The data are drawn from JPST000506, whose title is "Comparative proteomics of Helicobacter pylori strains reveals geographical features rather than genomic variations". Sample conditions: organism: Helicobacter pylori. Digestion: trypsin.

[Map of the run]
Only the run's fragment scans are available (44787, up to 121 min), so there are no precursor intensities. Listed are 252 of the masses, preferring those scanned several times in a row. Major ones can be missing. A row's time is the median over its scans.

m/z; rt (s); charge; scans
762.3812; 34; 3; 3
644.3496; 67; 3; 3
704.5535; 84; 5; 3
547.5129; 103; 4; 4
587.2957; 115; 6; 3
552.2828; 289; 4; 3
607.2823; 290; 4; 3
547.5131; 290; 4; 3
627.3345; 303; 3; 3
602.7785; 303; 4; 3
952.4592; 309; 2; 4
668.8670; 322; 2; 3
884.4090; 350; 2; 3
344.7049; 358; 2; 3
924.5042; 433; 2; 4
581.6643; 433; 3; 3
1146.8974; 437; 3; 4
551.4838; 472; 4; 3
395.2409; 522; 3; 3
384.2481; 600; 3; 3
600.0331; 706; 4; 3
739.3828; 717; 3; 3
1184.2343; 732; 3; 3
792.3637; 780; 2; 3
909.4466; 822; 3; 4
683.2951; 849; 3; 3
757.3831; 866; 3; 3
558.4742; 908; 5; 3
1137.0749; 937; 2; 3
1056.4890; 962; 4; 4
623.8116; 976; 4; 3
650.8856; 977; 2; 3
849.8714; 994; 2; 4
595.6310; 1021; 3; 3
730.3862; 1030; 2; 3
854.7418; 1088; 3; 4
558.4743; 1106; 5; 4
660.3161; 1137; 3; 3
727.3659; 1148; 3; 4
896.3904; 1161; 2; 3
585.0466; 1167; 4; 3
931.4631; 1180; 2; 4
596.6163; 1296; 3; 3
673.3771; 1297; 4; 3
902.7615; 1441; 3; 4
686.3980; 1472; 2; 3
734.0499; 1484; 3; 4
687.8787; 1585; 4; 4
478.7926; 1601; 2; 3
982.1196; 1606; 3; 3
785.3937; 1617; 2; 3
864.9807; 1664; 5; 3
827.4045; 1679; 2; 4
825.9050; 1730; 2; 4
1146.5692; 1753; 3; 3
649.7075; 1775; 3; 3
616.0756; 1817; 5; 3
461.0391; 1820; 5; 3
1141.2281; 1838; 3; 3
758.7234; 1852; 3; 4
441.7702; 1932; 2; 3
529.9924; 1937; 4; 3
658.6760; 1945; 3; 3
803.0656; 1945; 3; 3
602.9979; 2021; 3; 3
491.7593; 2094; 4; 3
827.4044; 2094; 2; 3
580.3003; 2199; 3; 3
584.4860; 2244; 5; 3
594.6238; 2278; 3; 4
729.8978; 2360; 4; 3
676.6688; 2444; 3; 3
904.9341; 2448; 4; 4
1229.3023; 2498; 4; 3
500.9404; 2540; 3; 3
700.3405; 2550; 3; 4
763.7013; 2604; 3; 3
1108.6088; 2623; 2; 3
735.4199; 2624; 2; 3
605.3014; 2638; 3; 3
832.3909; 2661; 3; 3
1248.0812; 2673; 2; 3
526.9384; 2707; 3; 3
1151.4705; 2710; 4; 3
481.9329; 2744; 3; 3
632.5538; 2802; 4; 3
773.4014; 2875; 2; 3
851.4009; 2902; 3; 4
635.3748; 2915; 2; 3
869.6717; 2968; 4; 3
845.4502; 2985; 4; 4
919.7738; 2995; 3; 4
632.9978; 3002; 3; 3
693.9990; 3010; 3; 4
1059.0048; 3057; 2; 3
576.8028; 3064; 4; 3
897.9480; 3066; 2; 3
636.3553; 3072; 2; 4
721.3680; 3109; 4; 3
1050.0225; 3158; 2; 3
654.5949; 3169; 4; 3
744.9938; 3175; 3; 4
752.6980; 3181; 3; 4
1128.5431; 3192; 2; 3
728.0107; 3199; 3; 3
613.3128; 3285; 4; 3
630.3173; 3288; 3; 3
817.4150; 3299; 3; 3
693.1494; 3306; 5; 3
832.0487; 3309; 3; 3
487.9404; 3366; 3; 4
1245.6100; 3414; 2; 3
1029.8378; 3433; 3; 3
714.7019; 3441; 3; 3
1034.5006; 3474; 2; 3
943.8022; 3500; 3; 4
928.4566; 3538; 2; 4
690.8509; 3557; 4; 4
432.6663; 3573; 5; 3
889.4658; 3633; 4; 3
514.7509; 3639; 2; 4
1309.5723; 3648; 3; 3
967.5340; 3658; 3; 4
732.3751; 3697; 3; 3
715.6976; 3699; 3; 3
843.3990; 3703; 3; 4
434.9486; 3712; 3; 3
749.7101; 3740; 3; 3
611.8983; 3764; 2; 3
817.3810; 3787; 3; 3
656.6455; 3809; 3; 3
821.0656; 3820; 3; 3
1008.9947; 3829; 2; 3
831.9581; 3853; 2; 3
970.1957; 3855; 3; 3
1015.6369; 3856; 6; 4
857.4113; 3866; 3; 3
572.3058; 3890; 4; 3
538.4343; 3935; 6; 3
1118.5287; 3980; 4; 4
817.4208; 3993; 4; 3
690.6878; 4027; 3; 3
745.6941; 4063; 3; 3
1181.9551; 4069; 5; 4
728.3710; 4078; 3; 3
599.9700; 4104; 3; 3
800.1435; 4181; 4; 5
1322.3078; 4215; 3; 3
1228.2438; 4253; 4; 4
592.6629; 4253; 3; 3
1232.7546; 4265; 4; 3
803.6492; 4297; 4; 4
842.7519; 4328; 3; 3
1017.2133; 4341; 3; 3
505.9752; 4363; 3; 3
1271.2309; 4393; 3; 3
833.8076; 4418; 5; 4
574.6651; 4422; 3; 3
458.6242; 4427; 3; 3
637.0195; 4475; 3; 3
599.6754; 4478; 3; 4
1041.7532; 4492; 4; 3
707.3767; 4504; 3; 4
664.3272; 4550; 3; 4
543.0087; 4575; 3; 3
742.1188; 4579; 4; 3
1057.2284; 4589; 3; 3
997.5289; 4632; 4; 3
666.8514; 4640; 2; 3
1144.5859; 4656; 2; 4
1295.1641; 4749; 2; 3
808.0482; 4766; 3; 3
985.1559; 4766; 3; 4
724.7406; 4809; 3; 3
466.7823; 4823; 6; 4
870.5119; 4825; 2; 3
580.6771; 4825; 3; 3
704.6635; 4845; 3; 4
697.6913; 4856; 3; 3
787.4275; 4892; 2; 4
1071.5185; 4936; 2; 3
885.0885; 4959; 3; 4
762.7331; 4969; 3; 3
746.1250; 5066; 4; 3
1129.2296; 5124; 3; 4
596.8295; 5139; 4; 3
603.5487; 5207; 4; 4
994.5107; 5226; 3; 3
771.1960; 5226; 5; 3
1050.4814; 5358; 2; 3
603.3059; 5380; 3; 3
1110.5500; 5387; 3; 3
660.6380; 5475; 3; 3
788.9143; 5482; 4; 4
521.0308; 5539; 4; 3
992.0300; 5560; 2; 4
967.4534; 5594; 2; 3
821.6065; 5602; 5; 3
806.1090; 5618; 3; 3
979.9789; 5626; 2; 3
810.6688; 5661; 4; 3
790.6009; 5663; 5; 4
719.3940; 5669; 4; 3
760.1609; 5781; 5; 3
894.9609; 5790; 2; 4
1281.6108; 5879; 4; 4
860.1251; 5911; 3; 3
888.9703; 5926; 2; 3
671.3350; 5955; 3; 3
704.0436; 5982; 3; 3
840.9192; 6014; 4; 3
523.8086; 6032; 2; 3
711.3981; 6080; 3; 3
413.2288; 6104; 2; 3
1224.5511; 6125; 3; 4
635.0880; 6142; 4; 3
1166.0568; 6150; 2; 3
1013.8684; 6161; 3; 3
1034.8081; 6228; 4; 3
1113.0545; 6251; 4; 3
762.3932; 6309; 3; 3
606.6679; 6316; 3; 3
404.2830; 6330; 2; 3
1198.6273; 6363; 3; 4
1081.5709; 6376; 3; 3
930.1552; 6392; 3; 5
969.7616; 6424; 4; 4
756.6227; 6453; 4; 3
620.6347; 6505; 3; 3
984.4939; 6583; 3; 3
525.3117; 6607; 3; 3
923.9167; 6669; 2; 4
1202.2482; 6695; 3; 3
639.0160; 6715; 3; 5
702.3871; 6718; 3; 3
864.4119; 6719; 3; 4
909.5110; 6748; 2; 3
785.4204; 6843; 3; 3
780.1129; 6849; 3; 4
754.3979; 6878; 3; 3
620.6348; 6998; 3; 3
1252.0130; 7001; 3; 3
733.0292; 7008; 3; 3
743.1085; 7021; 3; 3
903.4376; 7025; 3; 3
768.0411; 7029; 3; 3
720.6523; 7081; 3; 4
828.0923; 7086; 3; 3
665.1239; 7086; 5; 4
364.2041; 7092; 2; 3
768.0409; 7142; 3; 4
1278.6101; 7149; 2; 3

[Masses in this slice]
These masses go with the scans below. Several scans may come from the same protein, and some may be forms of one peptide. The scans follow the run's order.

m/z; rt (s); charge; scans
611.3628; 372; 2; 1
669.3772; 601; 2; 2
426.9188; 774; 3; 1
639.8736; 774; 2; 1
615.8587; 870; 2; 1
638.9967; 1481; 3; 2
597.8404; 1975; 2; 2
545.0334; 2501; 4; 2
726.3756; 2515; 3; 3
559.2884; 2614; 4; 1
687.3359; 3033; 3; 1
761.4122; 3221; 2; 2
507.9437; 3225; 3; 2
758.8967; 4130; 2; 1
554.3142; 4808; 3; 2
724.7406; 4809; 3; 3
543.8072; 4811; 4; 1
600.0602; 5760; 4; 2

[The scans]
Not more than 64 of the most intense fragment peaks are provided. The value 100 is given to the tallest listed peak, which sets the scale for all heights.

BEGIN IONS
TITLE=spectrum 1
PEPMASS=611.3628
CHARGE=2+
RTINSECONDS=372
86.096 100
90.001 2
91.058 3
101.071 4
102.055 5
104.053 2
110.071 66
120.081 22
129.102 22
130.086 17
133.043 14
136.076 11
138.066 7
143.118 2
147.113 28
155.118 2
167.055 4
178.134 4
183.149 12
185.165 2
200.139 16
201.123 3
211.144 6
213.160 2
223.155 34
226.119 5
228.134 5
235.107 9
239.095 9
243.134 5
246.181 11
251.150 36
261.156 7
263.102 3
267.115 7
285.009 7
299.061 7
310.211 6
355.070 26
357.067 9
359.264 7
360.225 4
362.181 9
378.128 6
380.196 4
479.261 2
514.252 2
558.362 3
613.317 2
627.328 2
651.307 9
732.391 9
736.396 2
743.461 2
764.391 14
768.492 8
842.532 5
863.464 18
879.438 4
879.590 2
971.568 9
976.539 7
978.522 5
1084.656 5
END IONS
Fragment matches: 86.10 -> immonium L/I | 110.07 -> immonium H | 251.15 -> b2 | 223.16 -> a2 | 147.11 -> y1 | 129.10 -> y1-H2O | 863.46 -> b8 | 130.09 -> y1-NH3 | 764.39 -> b7 | 246.18 -> y2 | 362.18 -> b3-H2O | 651.31 -> b6 | 971.57 -> y9 | 359.26 -> y3 | 976.54 -> b9 | 102.06 -> immonium E | 842.53 -> y8 | 1084.66 -> y10 | 243.13 -> int LE | 380.20 -> b3 | 479.26 -> b4 | 736.40 -> a7 | 743.46 -> y7 | 185.17 -> int IV-CO | 213.16 -> int IV
Call: HLEVGDIVLVK
Match confidence: 99%
Protein: Lysine--tRNA ligase (lysS, P56126)

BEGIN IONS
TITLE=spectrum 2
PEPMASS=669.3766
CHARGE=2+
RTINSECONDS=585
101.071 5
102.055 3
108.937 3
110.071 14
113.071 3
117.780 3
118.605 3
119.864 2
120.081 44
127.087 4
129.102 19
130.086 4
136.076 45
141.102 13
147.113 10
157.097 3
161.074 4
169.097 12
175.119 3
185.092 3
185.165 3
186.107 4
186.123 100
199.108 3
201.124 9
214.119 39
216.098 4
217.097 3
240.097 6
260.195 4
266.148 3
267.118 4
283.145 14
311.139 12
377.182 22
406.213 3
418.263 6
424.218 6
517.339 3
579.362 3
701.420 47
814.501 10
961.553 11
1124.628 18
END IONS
Fragment matches: 186.12 -> a2 | 701.42 -> y7 | 136.08 -> immonium Y | 120.08 -> immonium F | 214.12 -> b2 | 377.18 -> b3 | 129.10 -> y1-H2O | 1124.63 -> y10 | 283.15 -> int YF-CO | 311.14 -> int YF | 961.55 -> y9 | 147.11 -> y1 | 814.50 -> y8 | 424.22 -> int YFI | 418.26 -> y4 | 130.09 -> y1-NH3 | 260.20 -> y2 | 517.34 -> y5 | 185.09 -> int PS | 157.10 -> int PS-CO
Call: NVYFIPSVSALK
Match confidence: 99%
Protein: tRNA U34 carboxymethyltransferase (cmoB, O25173)

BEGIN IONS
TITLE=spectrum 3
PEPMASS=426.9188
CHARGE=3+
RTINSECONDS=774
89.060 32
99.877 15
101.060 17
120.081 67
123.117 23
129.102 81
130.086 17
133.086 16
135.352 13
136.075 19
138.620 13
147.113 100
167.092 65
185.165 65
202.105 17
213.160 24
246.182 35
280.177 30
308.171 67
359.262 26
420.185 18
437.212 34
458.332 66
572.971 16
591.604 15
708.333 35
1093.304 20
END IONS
Fragment matches: 147.11 -> y1 | 129.10 -> y1-H2O | 308.17 -> b2 | 458.33 -> y4 | 167.09 -> a1 | 185.17 -> int IV-CO | 708.33 -> b6 | 246.18 -> y2 | 437.21 -> b3 | 280.18 -> a2 | 359.26 -> y3 | 213.16 -> int IV | 130.09 -> y1-NH3
Call: [Carbamidomethyl]-HLEVGDIVLVK
Match confidence: 35%
Competing matches: H[Carbamidomethyl]LEVGDIVLVK (prob. 35%); none of these (prob. 30%)
The fragments leave the site open.
Protein: Lysine--tRNA ligase (lysS, P56126), if the peptide is right

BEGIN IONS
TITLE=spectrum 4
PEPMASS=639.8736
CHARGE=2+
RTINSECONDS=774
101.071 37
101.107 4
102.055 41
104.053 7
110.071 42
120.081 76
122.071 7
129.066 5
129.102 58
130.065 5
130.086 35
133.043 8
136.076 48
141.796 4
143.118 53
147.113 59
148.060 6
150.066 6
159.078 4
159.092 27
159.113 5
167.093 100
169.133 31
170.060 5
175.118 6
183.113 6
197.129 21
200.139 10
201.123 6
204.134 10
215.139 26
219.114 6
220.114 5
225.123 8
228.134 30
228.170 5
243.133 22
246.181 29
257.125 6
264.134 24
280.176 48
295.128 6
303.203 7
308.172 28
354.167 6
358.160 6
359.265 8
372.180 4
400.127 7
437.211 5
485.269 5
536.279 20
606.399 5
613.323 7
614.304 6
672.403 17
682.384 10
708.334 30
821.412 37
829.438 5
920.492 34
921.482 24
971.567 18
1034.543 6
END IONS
Fragment matches: 167.09 -> a1 | 147.11 -> y1 | 129.10 -> y1-H2O | 280.18 -> a2 | 110.07 -> immonium H | 102.06 -> immonium E | 821.41 -> b7 | 130.09 -> y1-NH3 | 920.49 -> b8 | 708.33 -> b6 | 246.18 -> y2 | 308.17 -> b2 | 921.48 -> b8 M+1 | 536.28 -> b4 | 971.57 -> y9 | 359.27 -> y3 | 228.17 -> y2-H2O | 437.21 -> b3 | 101.11 -> immonium K
Call: [Carbamidomethyl]-HLEVGDIVLVK
Match confidence: 35%
Competing matches: H[Carbamidomethyl]LEVGDIVLVK (prob. 30%); none of these (prob. 35%)
The fragments leave the site open.
Protein: Lysine--tRNA ligase (lysS, P56126), if the peptide is right

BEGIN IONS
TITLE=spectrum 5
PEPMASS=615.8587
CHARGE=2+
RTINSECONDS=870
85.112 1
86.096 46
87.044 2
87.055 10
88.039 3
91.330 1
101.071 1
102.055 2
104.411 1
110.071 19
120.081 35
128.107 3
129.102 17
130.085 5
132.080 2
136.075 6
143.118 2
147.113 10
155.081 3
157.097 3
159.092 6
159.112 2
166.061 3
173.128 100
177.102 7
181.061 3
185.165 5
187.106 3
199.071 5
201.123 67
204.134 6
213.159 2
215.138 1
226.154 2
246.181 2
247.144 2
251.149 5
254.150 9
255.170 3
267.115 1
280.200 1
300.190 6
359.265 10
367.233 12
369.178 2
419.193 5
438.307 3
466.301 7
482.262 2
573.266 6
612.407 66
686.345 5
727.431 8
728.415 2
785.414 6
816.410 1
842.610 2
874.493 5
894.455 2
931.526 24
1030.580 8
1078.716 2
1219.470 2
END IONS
Fragment matches: 173.13 -> a2 | 201.12 -> b2 | 612.41 -> y6 | 86.10 -> immonium L/I | 120.08 -> immonium F | 931.53 -> y9 | 129.10 -> y1-H2O | 367.23 -> int PGVL | 147.11 -> y1 | 359.27 -> y3 | 254.15 -> int PGV | 1030.58 -> y10 | 727.43 -> y7 | 466.30 -> int PGVLV | 300.19 -> b3 | 185.17 -> int LV-CO | 419.19 -> int VGFD | 874.49 -> y8 | 130.09 -> y1-NH3 | 157.10 -> int VG | 155.08 -> int PG | 88.04 -> immonium D | 246.18 -> y2 | 369.18 -> int DPGV | 213.16 -> int LV
Call: SLVGFDPGVLVK
Match confidence: 99%
Protein: tRNA U34 carboxymethyltransferase (cmoB, O25173)

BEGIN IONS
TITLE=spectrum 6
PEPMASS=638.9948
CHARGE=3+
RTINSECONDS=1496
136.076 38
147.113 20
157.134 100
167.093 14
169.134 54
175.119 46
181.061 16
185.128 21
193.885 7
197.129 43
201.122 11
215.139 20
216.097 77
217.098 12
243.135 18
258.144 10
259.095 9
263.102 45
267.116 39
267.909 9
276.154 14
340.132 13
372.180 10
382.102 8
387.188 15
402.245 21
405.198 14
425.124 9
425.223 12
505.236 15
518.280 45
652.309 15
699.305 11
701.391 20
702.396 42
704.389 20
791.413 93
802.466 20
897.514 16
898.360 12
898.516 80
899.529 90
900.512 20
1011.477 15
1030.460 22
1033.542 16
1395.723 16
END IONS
Fragment matches: -
Call: unidentified

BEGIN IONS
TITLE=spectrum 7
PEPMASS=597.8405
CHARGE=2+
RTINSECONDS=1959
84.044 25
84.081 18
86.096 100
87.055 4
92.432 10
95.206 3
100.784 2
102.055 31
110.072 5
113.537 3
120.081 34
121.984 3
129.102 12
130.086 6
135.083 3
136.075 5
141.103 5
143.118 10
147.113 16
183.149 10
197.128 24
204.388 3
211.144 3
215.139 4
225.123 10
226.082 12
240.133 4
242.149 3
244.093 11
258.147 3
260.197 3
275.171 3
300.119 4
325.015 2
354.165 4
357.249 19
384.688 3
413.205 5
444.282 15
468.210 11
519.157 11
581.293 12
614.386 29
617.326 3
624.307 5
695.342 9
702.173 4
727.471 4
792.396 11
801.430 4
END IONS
Fragment matches: 86.10 -> immonium L/I | 102.06 -> immonium E | 614.39 -> y6 | 84.04 -> a1 | 197.13 -> a2 | 357.25 -> y3 | 84.08 -> immonium K-NH3 | 147.11 -> y1 | 444.28 -> y4 | 129.10 -> y1-H2O | 581.29 -> b5 | 226.08 -> int EN-H2O | 468.21 -> b4 | 244.09 -> int EN | 183.15 -> int PI-CO | 225.12 -> b2 | 130.09 -> y1-NH3 | 727.47 -> y7 | 354.17 -> b3 | 240.13 -> int GLS-H2O | 87.06 -> immonium N | 258.15 -> int GLS | 260.20 -> y2 | 211.14 -> int PI
Call: [Gln->pyro-Glu]-QLENLGLSPIK
Match confidence: 99%
Protein: Carboxynorspermidine/carboxyspermidine decarboxylase (HPKE_02160, A0A7G1HPW1)

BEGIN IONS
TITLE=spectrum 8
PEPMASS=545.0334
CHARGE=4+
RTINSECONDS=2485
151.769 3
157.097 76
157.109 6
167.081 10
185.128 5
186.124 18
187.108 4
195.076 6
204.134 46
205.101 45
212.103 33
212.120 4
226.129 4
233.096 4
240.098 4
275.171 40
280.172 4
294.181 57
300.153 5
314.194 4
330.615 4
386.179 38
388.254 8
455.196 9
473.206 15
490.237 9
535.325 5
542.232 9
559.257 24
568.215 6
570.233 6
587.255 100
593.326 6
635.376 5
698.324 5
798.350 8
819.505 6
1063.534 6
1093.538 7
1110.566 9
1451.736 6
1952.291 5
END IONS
Fragment matches: 587.26 -> b5 | 204.13 -> y2 | 275.17 -> y3 | 386.18 -> b3 | 212.10 -> int NP | 559.26 -> a5 | 186.12 -> y2-H2O | 473.21 -> b4 | 490.24 -> int ADRF | 455.20 -> b4-H2O | 388.25 -> y4 | 798.35 -> b7 | 570.23 -> b5-NH3 | 535.33 -> y5 | 300.15 -> int IAD | 185.13 -> int IA | 187.11 -> y2-NH3
Call: RNDSNPNIADRFELFIAGK
Match confidence: 90%
Protein: Lysine--tRNA ligase (lysS, P56126)

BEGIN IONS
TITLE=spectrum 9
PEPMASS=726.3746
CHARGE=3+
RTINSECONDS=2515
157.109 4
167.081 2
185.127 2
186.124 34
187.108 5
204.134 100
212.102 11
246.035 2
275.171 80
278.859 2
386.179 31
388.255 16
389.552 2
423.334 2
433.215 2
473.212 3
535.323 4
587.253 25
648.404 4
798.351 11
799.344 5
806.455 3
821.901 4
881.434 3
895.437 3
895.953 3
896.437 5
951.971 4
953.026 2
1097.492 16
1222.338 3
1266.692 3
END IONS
The same neutral mass as scan 8, at another charge and at about the same time. Shared peaks include that scan's b3, b4, b5, b7, y2, y3, y4 and y5.
Fragment matches: 204.13 -> y2 | 275.17 -> y3 | 186.12 -> y2-H2O | 386.18 -> b3 | 587.25 -> b5 | 388.26 -> y4 | 1097.49 -> b10 | 798.35 -> b7 | 212.10 -> int NP | 187.11 -> y2-NH3 | 799.34 -> b7 M+1 | 535.32 -> y5 | 821.90 -> b14²⁺ | 648.40 -> y6 | 951.97 -> b16²⁺ | 895.44 -> b15²⁺ | 1266.69 -> y11 | 473.21 -> b4 | 895.95 -> b15²⁺ M+1 | 433.22 -> int RFE | 185.13 -> int IA
Call: RNDSNPNIADRFELFIAGK
Match confidence: 99%
Protein: Lysine--tRNA ligase (lysS, P56126)

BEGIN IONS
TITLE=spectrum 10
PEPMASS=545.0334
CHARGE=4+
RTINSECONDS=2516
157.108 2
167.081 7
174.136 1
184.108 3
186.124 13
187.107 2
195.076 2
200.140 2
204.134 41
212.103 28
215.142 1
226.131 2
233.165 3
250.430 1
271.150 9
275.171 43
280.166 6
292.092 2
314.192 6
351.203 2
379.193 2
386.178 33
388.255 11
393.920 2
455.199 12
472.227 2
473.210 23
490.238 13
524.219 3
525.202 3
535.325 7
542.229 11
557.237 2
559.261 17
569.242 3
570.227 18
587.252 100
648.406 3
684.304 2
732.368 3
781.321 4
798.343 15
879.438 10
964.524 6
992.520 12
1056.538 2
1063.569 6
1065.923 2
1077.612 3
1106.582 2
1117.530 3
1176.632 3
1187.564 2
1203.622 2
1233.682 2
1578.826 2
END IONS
The same precursor as scan 8. The peaks in common include scan 8's b3, b4, b5, b7, y2, y3, y4 and y5.
Fragment matches: 587.25 -> b5 | 275.17 -> y3 | 204.13 -> y2 | 386.18 -> b3 | 212.10 -> int NP | 473.21 -> b4 | 570.23 -> b5-NH3 | 559.26 -> a5 | 798.34 -> b7 | 490.24 -> int ADRF | 186.12 -> y2-H2O | 455.20 -> b4-H2O | 388.26 -> y4 | 271.15 -> b2 | 535.33 -> y5 | 781.32 -> b7-NH3 | 648.41 -> y6 | 569.24 -> b5-H2O | 184.11 -> int NP-CO | 187.11 -> y2-NH3 | 684.30 -> b6
Call: RNDSNPNIADRFELFIAGK
Match confidence: 99%
Protein: Lysine--tRNA ligase (lysS, P56126)

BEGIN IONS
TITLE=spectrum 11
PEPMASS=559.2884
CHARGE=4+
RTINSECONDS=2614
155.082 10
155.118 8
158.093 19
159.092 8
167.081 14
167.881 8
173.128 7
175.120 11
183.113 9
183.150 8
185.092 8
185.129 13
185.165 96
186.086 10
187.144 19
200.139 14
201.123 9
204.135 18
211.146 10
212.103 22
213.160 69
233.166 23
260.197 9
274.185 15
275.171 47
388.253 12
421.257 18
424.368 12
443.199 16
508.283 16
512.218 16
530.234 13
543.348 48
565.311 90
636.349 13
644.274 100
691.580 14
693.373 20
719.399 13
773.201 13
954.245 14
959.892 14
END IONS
Fragment matches: 644.27 -> b5 | 275.17 -> y3 | 204.14 -> y2 | 443.20 -> b3 | 512.22 -> b4-H2O | 530.23 -> b4 | 388.25 -> y4
Call: [Carbamidomethyl]-RNDSNPNIADRFELFIAGK
Match confidence: 40%
Competing matches: none of these (prob. 60%)
Protein: Lysine--tRNA ligase (lysS, P56126), if the peptide is right

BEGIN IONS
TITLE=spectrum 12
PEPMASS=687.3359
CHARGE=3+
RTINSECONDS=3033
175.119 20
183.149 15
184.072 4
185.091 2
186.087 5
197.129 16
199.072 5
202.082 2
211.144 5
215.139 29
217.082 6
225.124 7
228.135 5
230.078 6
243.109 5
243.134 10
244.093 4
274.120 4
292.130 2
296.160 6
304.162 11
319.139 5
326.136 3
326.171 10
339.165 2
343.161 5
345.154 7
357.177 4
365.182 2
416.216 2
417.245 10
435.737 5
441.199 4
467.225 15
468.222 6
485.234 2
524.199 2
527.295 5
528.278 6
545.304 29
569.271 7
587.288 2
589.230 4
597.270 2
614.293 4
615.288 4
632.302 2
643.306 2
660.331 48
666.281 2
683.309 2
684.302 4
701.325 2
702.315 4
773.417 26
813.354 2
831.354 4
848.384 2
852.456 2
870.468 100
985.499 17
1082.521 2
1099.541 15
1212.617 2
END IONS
Fragment matches: 870.47 -> y7 | 660.33 -> y5 | 215.14 -> a2 | 545.30 -> y4 | 773.42 -> y6 | 175.12 -> y1 | 985.50 -> y8 | 1099.54 -> y9 | 183.15 -> int PL-CO | 467.23 -> b5-H2O | 304.16 -> y2 | 243.13 -> b2 | 326.17 -> int DPL | 417.25 -> y3 | 225.12 -> b2-H2O | 217.08 -> int SE | 230.08 -> int ND | 468.22 -> b5-H2O M+1 | 296.16 -> b3-H2O | 528.28 -> y4-NH3 | 343.16 -> int LND | 228.14 -> int LN | 243.11 -> int ANG | 199.07 -> int SE-H2O | 186.09 -> int AN | 527.30 -> y4-H2O | 319.14 -> int NGF | 435.74 -> y7²⁺ | 211.14 -> int PL | 274.12 -> int GFS-H2O | 831.35 -> b8-NH3 | 702.32 -> b7-NH3 | 244.09 -> int DQ | 441.20 -> int DPLD | 357.18 -> int ELN | 614.29 -> b6-H2O | 852.46 -> y7-H2O | 643.31 -> y5-NH3 | 632.30 -> b6 | 848.38 -> b8 | 701.33 -> b7-H2O | 1082.52 -> y9-NH3 | 202.08 -> int ND-CO | 339.17 -> int ELN-H2O | 1212.62 -> y10 | 485.23 -> b5 | 292.13 -> int GFS
Call: EIANGFSELNDPLDQLER
Match confidence: 99%
Protein: Lysine--tRNA ligase (lysS, P56126)

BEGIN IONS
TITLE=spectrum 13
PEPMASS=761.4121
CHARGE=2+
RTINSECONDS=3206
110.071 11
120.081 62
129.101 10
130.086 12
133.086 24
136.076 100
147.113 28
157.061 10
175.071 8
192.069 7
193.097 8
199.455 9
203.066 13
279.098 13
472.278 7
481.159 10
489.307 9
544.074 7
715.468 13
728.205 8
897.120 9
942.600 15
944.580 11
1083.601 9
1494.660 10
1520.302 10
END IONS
Fragment matches: 136.08 -> immonium Y | 147.11 -> y1 | 942.60 -> y8 | 279.10 -> int DY | 203.07 -> b2 | 715.47 -> y6 | 130.09 -> y1-NH3 | 129.10 -> y1-H2O | 481.16 -> b4 | 489.31 -> y4 | 175.07 -> a2 | 472.28 -> y4-NH3
Call: SDYDVNLLIQTIK
Match confidence: 99%
Protein: Carboxynorspermidine/carboxyspermidine decarboxylase (HPKE_02160, A0A7G1HPW1)

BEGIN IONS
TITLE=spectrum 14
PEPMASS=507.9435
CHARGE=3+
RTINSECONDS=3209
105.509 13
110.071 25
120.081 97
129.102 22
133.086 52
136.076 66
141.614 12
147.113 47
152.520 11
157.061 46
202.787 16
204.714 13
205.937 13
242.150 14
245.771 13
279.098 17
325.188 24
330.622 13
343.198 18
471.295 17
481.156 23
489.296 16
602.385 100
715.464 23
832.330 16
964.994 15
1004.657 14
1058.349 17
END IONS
The same neutral mass as scan 13, in a different charge state and at about the same time. Shared peaks include that scan's b4, y1, y4 and y6.
Fragment matches: 602.39 -> y5 | 136.08 -> immonium Y | 147.11 -> y1 | 325.19 -> int IQT-H2O | 481.16 -> b4 | 715.46 -> y6 | 129.10 -> y1-H2O | 343.20 -> int IQT | 471.30 -> y4-H2O | 489.30 -> y4
Call: SDYDVNLLIQTIK
Match confidence: 90%
Protein: Carboxynorspermidine/carboxyspermidine decarboxylase (HPKE_02160, A0A7G1HPW1)

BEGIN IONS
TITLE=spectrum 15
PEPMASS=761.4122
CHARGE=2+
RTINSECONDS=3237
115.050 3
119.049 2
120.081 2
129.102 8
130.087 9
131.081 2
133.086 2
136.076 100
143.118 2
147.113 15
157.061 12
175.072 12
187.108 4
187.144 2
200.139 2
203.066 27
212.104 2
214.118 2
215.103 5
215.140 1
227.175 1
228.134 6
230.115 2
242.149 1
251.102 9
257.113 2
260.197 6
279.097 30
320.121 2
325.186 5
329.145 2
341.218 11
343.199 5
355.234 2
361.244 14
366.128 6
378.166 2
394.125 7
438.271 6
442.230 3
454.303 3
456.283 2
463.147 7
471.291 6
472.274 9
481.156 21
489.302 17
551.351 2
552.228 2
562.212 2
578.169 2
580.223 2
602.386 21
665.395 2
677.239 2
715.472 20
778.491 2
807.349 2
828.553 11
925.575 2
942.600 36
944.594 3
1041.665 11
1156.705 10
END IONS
The same precursor as scan 13. Shared peaks include scan 13's b2, b4, y1, y4, y6 and y8.
Fragment matches: 136.08 -> immonium Y | 942.60 -> y8 | 279.10 -> int DY | 203.07 -> b2 | 481.16 -> b4 | 602.39 -> y5 | 715.47 -> y6 | 489.30 -> y4 | 147.11 -> y1 | 361.24 -> y3 | 175.07 -> a2 | 828.55 -> y7 | 1041.67 -> y9 | 341.22 -> int NLL | 472.27 -> y4-NH3 | 251.10 -> int DY-CO | 130.09 -> y1-NH3 | 129.10 -> y1-H2O | 463.15 -> b4-H2O | 394.13 -> int DYD | 366.13 -> b3 | 471.29 -> y4-H2O | 228.13 -> int NL | 260.20 -> y2 | 325.19 -> int IQT-H2O | 343.20 -> int IQT | 215.10 -> int DV | 187.11 -> int DV-CO | 454.30 -> int NLLI | 442.23 -> int DVNL | 925.58 -> y8-NH3 | 329.15 -> int DVN | 378.17 -> int YDV | 187.14 -> int TI-CO | 230.12 -> int QT | 562.21 -> b5-H2O | 214.12 -> int VN | 552.23 -> a5 | 212.10 -> int QT-H2O | 580.22 -> b5 | 807.35 -> b7 | 456.28 -> int LIQT | 355.23 -> int LIQ | 200.14 -> int NL-CO | 677.24 -> b6-NH3 | 242.15 -> int IQ | 227.18 -> int LL | 215.14 -> int TI
Call: SDYDVNLLIQTIK
Match confidence: 99%
Protein: Carboxynorspermidine/carboxyspermidine decarboxylase (HPKE_02160, A0A7G1HPW1)

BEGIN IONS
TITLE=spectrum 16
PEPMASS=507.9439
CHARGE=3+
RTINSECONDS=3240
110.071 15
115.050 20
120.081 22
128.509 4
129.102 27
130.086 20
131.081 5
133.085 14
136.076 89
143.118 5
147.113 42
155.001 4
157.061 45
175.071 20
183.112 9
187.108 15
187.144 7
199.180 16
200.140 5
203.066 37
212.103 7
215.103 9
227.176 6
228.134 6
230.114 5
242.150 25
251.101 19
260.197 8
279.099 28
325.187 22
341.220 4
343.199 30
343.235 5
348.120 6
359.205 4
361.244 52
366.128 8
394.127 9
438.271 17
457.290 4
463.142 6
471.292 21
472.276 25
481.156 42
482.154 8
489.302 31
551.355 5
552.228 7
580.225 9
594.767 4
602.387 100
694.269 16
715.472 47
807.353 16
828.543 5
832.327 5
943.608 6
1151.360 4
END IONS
Same neutral mass as scan 15, at another charge and at about the same time. The peaks in common include that scan's b5, b7, y1, y2, y3, y4, y5 and y6.
Fragment matches: 602.39 -> y5 | 136.08 -> immonium Y | 361.24 -> y3 | 715.47 -> y6 | 481.16 -> b4 | 147.11 -> y1 | 203.07 -> b2 | 489.30 -> y4 | 343.20 -> int IQT | 279.10 -> int DY | 129.10 -> y1-H2O | 472.28 -> y4-NH3 | 242.15 -> int IQ | 325.19 -> int IQT-H2O | 471.29 -> y4-H2O | 130.09 -> y1-NH3 | 175.07 -> a2 | 251.10 -> int DY-CO | 807.35 -> b7 | 694.27 -> b6 | 199.18 -> int LL-CO | 187.11 -> int DV-CO | 215.10 -> int DV | 394.13 -> int DYD | 580.23 -> b5 | 260.20 -> y2 | 482.15 -> b4 M+1 | 366.13 -> b3 | 552.23 -> a5 | 212.10 -> int QT-H2O | 227.18 -> int LL | 228.13 -> int NL | 348.12 -> b3-H2O | 463.14 -> b4-H2O | 230.11 -> int QT | 200.14 -> int NL-CO | 343.24 -> y3-H2O | 341.22 -> int NLL
Call: SDYDVNLLIQTIK
Match confidence: 99%
Protein: Carboxynorspermidine/carboxyspermidine decarboxylase (HPKE_02160, A0A7G1HPW1)

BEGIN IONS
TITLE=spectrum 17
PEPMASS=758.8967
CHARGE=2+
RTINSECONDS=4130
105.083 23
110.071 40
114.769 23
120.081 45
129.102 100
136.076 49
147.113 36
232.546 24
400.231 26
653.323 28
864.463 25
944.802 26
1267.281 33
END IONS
Fragment matches: 129.10 -> y1-H2O | 120.08 -> immonium F | 147.11 -> y1 | 653.32 -> y5 | 864.46 -> b7
Call: KQFEFLAPFFDK
Match confidence: 60%
Competing matches: none of these (prob. 40%)
Protein: tRNA U34 carboxymethyltransferase (cmoB, O25173), if the peptide is right

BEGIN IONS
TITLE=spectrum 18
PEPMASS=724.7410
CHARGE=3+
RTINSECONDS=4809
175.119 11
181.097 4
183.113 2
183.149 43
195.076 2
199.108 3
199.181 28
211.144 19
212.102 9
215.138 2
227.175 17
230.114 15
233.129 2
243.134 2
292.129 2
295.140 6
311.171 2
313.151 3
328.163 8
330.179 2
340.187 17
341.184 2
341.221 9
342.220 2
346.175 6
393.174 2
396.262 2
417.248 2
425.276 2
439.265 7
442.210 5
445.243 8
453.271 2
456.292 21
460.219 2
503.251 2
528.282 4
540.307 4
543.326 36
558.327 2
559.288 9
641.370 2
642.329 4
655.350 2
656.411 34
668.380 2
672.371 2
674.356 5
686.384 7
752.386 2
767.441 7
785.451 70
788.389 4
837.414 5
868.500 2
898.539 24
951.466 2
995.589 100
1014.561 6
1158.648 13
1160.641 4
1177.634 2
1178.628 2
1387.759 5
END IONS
Fragment matches: 995.59 -> y9 | 785.45 -> b7 | 183.15 -> int PI-CO | 543.33 -> y5 | 656.41 -> y6 | 199.18 -> a2 | 898.54 -> y8 | 456.29 -> y4 | 211.14 -> int PI | 227.18 -> b2 | 340.19 -> int PIE | 230.11 -> int TQ | 1158.65 -> y10 | 175.12 -> y1 | 212.10 -> int NP | 341.22 -> b3 | 445.24 -> int PTFV | 328.16 -> int PTF-H2O | 767.44 -> b7-H2O | 686.38 -> b6 | 439.27 -> y4-NH3 | 346.18 -> int PTF | 1014.56 -> b9 | 295.14 -> int NPT-H2O | 1387.76 -> b12 | 674.36 -> int PTFVTQ | 540.31 -> int PIEIS | 181.10 -> int PT-H2O | 313.15 -> int NPT | 199.11 -> int PT | 1178.63 -> b10 M+1 | 868.50 -> b8-H2O | 342.22 -> y3-NH3 | 668.38 -> b6-H2O | 341.18 -> int PIE M+1 | 453.27 -> int PIEI | 460.22 -> int NPTF | 215.14 -> int IE-CO | 503.25 -> int YPIE | 1177.63 -> b10 | 243.13 -> int IE | 393.17 -> int TQY | 292.13 -> int QY
Call: LINPTFVTQYPIEISPLAR
Match confidence: 99%
Protein: Lysine--tRNA ligase (lysS, P56126)

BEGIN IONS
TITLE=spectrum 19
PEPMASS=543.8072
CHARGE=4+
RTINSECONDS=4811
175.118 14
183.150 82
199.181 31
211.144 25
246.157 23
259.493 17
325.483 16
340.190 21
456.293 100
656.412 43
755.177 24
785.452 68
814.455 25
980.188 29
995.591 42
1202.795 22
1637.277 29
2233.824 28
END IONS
The same neutral mass as scan 18, in a different charge state and at about the same time. Shared peaks include that scan's b7, y1, y4, y6 and y9.
Fragment matches: 456.29 -> y4 | 183.15 -> int PI-CO | 785.45 -> b7 | 656.41 -> y6 | 995.59 -> y9 | 199.18 -> a2 | 211.14 -> int PI | 246.16 -> y2 | 340.19 -> int PIE | 175.12 -> y1
Call: LINPTFVTQYPIEISPLAR
Match confidence: 90%
Protein: Lysine--tRNA ligase (lysS, P56126)

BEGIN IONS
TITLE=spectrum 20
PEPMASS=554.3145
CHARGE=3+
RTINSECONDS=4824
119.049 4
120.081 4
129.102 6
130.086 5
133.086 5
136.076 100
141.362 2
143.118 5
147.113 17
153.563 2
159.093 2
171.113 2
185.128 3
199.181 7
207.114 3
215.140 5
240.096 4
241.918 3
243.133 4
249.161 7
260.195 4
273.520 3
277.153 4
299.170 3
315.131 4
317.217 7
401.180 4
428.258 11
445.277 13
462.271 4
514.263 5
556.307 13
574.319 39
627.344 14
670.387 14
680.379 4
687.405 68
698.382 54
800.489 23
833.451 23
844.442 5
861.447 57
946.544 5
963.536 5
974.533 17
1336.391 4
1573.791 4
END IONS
Fragment matches: 136.08 -> immonium Y | 687.41 -> y6 | 861.45 -> b7 | 698.38 -> b6 | 574.32 -> y5 | 800.49 -> y7 | 833.45 -> a7 | 147.11 -> y1 | 974.53 -> b8 | 627.34 -> b5 | 670.39 -> y6-NH3 | 445.28 -> y4 | 556.31 -> y5-H2O | 428.26 -> y4-NH3 | 317.22 -> y3 | 249.16 -> int YL-CO | 129.10 -> y1-H2O | 946.54 -> a8 | 130.09 -> y1-NH3 | 514.26 -> b4 | 215.14 -> int LE-CO | 963.54 -> y8 | 143.12 -> int GI-CO | 680.38 -> b6-H2O | 260.20 -> y2 | 401.18 -> b3 | 277.15 -> int YL | 243.13 -> int LE | 315.13 -> int EQG | 185.13 -> int LA | 299.17 -> int QGI | 171.11 -> int GI
Call: EDRLLAYLLEQGIK
Match confidence: 99%
Protein: Lysine--tRNA ligase (lysS, P56126)

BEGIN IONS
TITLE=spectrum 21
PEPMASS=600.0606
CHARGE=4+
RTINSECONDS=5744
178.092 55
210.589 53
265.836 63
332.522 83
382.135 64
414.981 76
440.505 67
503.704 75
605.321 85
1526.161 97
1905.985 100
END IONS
Fragment matches: 1905.99 -> y17 | 605.32 -> b5
Call: KTDFILGQSLEDFLDKTDPSK
Match confidence: 30%
Competing matches: none of these (prob. 70%)
Protein: tRNA U34 carboxymethyltransferase (cmoB, O25173), if the peptide is right

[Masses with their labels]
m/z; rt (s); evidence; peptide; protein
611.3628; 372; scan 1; HLEVGDIVLVK; lysS
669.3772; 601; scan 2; NVYFIPSVSALK; cmoB
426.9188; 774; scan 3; [Carbamidomethyl]-HLEVGDIVLVK (only a guess); lysS, if the peptide is right
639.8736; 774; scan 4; [Carbamidomethyl]-HLEVGDIVLVK (only a guess); lysS, if the peptide is right
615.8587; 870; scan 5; SLVGFDPGVLVK; cmoB
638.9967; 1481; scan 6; unknown; -
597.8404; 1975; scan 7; [Gln->pyro-Glu]-QLENLGLSPIK; Carboxynorspermidine/carboxyspermidine decarboxylase (A0A7G1HPW1)
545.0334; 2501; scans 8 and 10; RNDSNPNIADRFELFIAGK; lysS
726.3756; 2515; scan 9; RNDSNPNIADRFELFIAGK; lysS
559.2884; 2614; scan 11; [Carbamidomethyl]-RNDSNPNIADRFELFIAGK (only a guess); lysS, if the peptide is right
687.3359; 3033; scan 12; EIANGFSELNDPLDQLER; lysS
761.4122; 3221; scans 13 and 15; SDYDVNLLIQTIK; Carboxynorspermidine/carboxyspermidine decarboxylase (A0A7G1HPW1)
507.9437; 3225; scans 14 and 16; SDYDVNLLIQTIK; Carboxynorspermidine/carboxyspermidine decarboxylase (A0A7G1HPW1)
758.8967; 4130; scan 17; KQFEFLAPFFDK (uncertain); cmoB, if the peptide is right
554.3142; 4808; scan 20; EDRLLAYLLEQGIK; lysS
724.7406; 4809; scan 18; LINPTFVTQYPIEISPLAR; lysS
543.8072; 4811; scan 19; LINPTFVTQYPIEISPLAR; lysS
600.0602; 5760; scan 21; KTDFILGQSLEDFLDKTDPSK (only a guess); cmoB, if the peptide is right

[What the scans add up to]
- Scans 1, 8, 9, 10, 12, 18, 19 and 20: 5 peptides of Lysine--tRNA ligase (lysS, P56126). These scans cover residues 104-114, 335-348 and 371-426 of its 501 residues. Scans 3, 4 and 11 may belong here too.
- Scans 2 and 5: 2 peptides of tRNA U34 carboxymethyltransferase (cmoB, O25173). These scans cover residues 80-91 and 183-194 of its 261 residues. Scans 17 and 21 may belong here too.
- Scans 7, 13, 14, 15 and 16: 2 peptides of Carboxynorspermidine/carboxyspermidine decarboxylase (HPKE_02160, A0A7G1HPW1). These scans cover residues 127-137 and 230-242 of its 405 residues.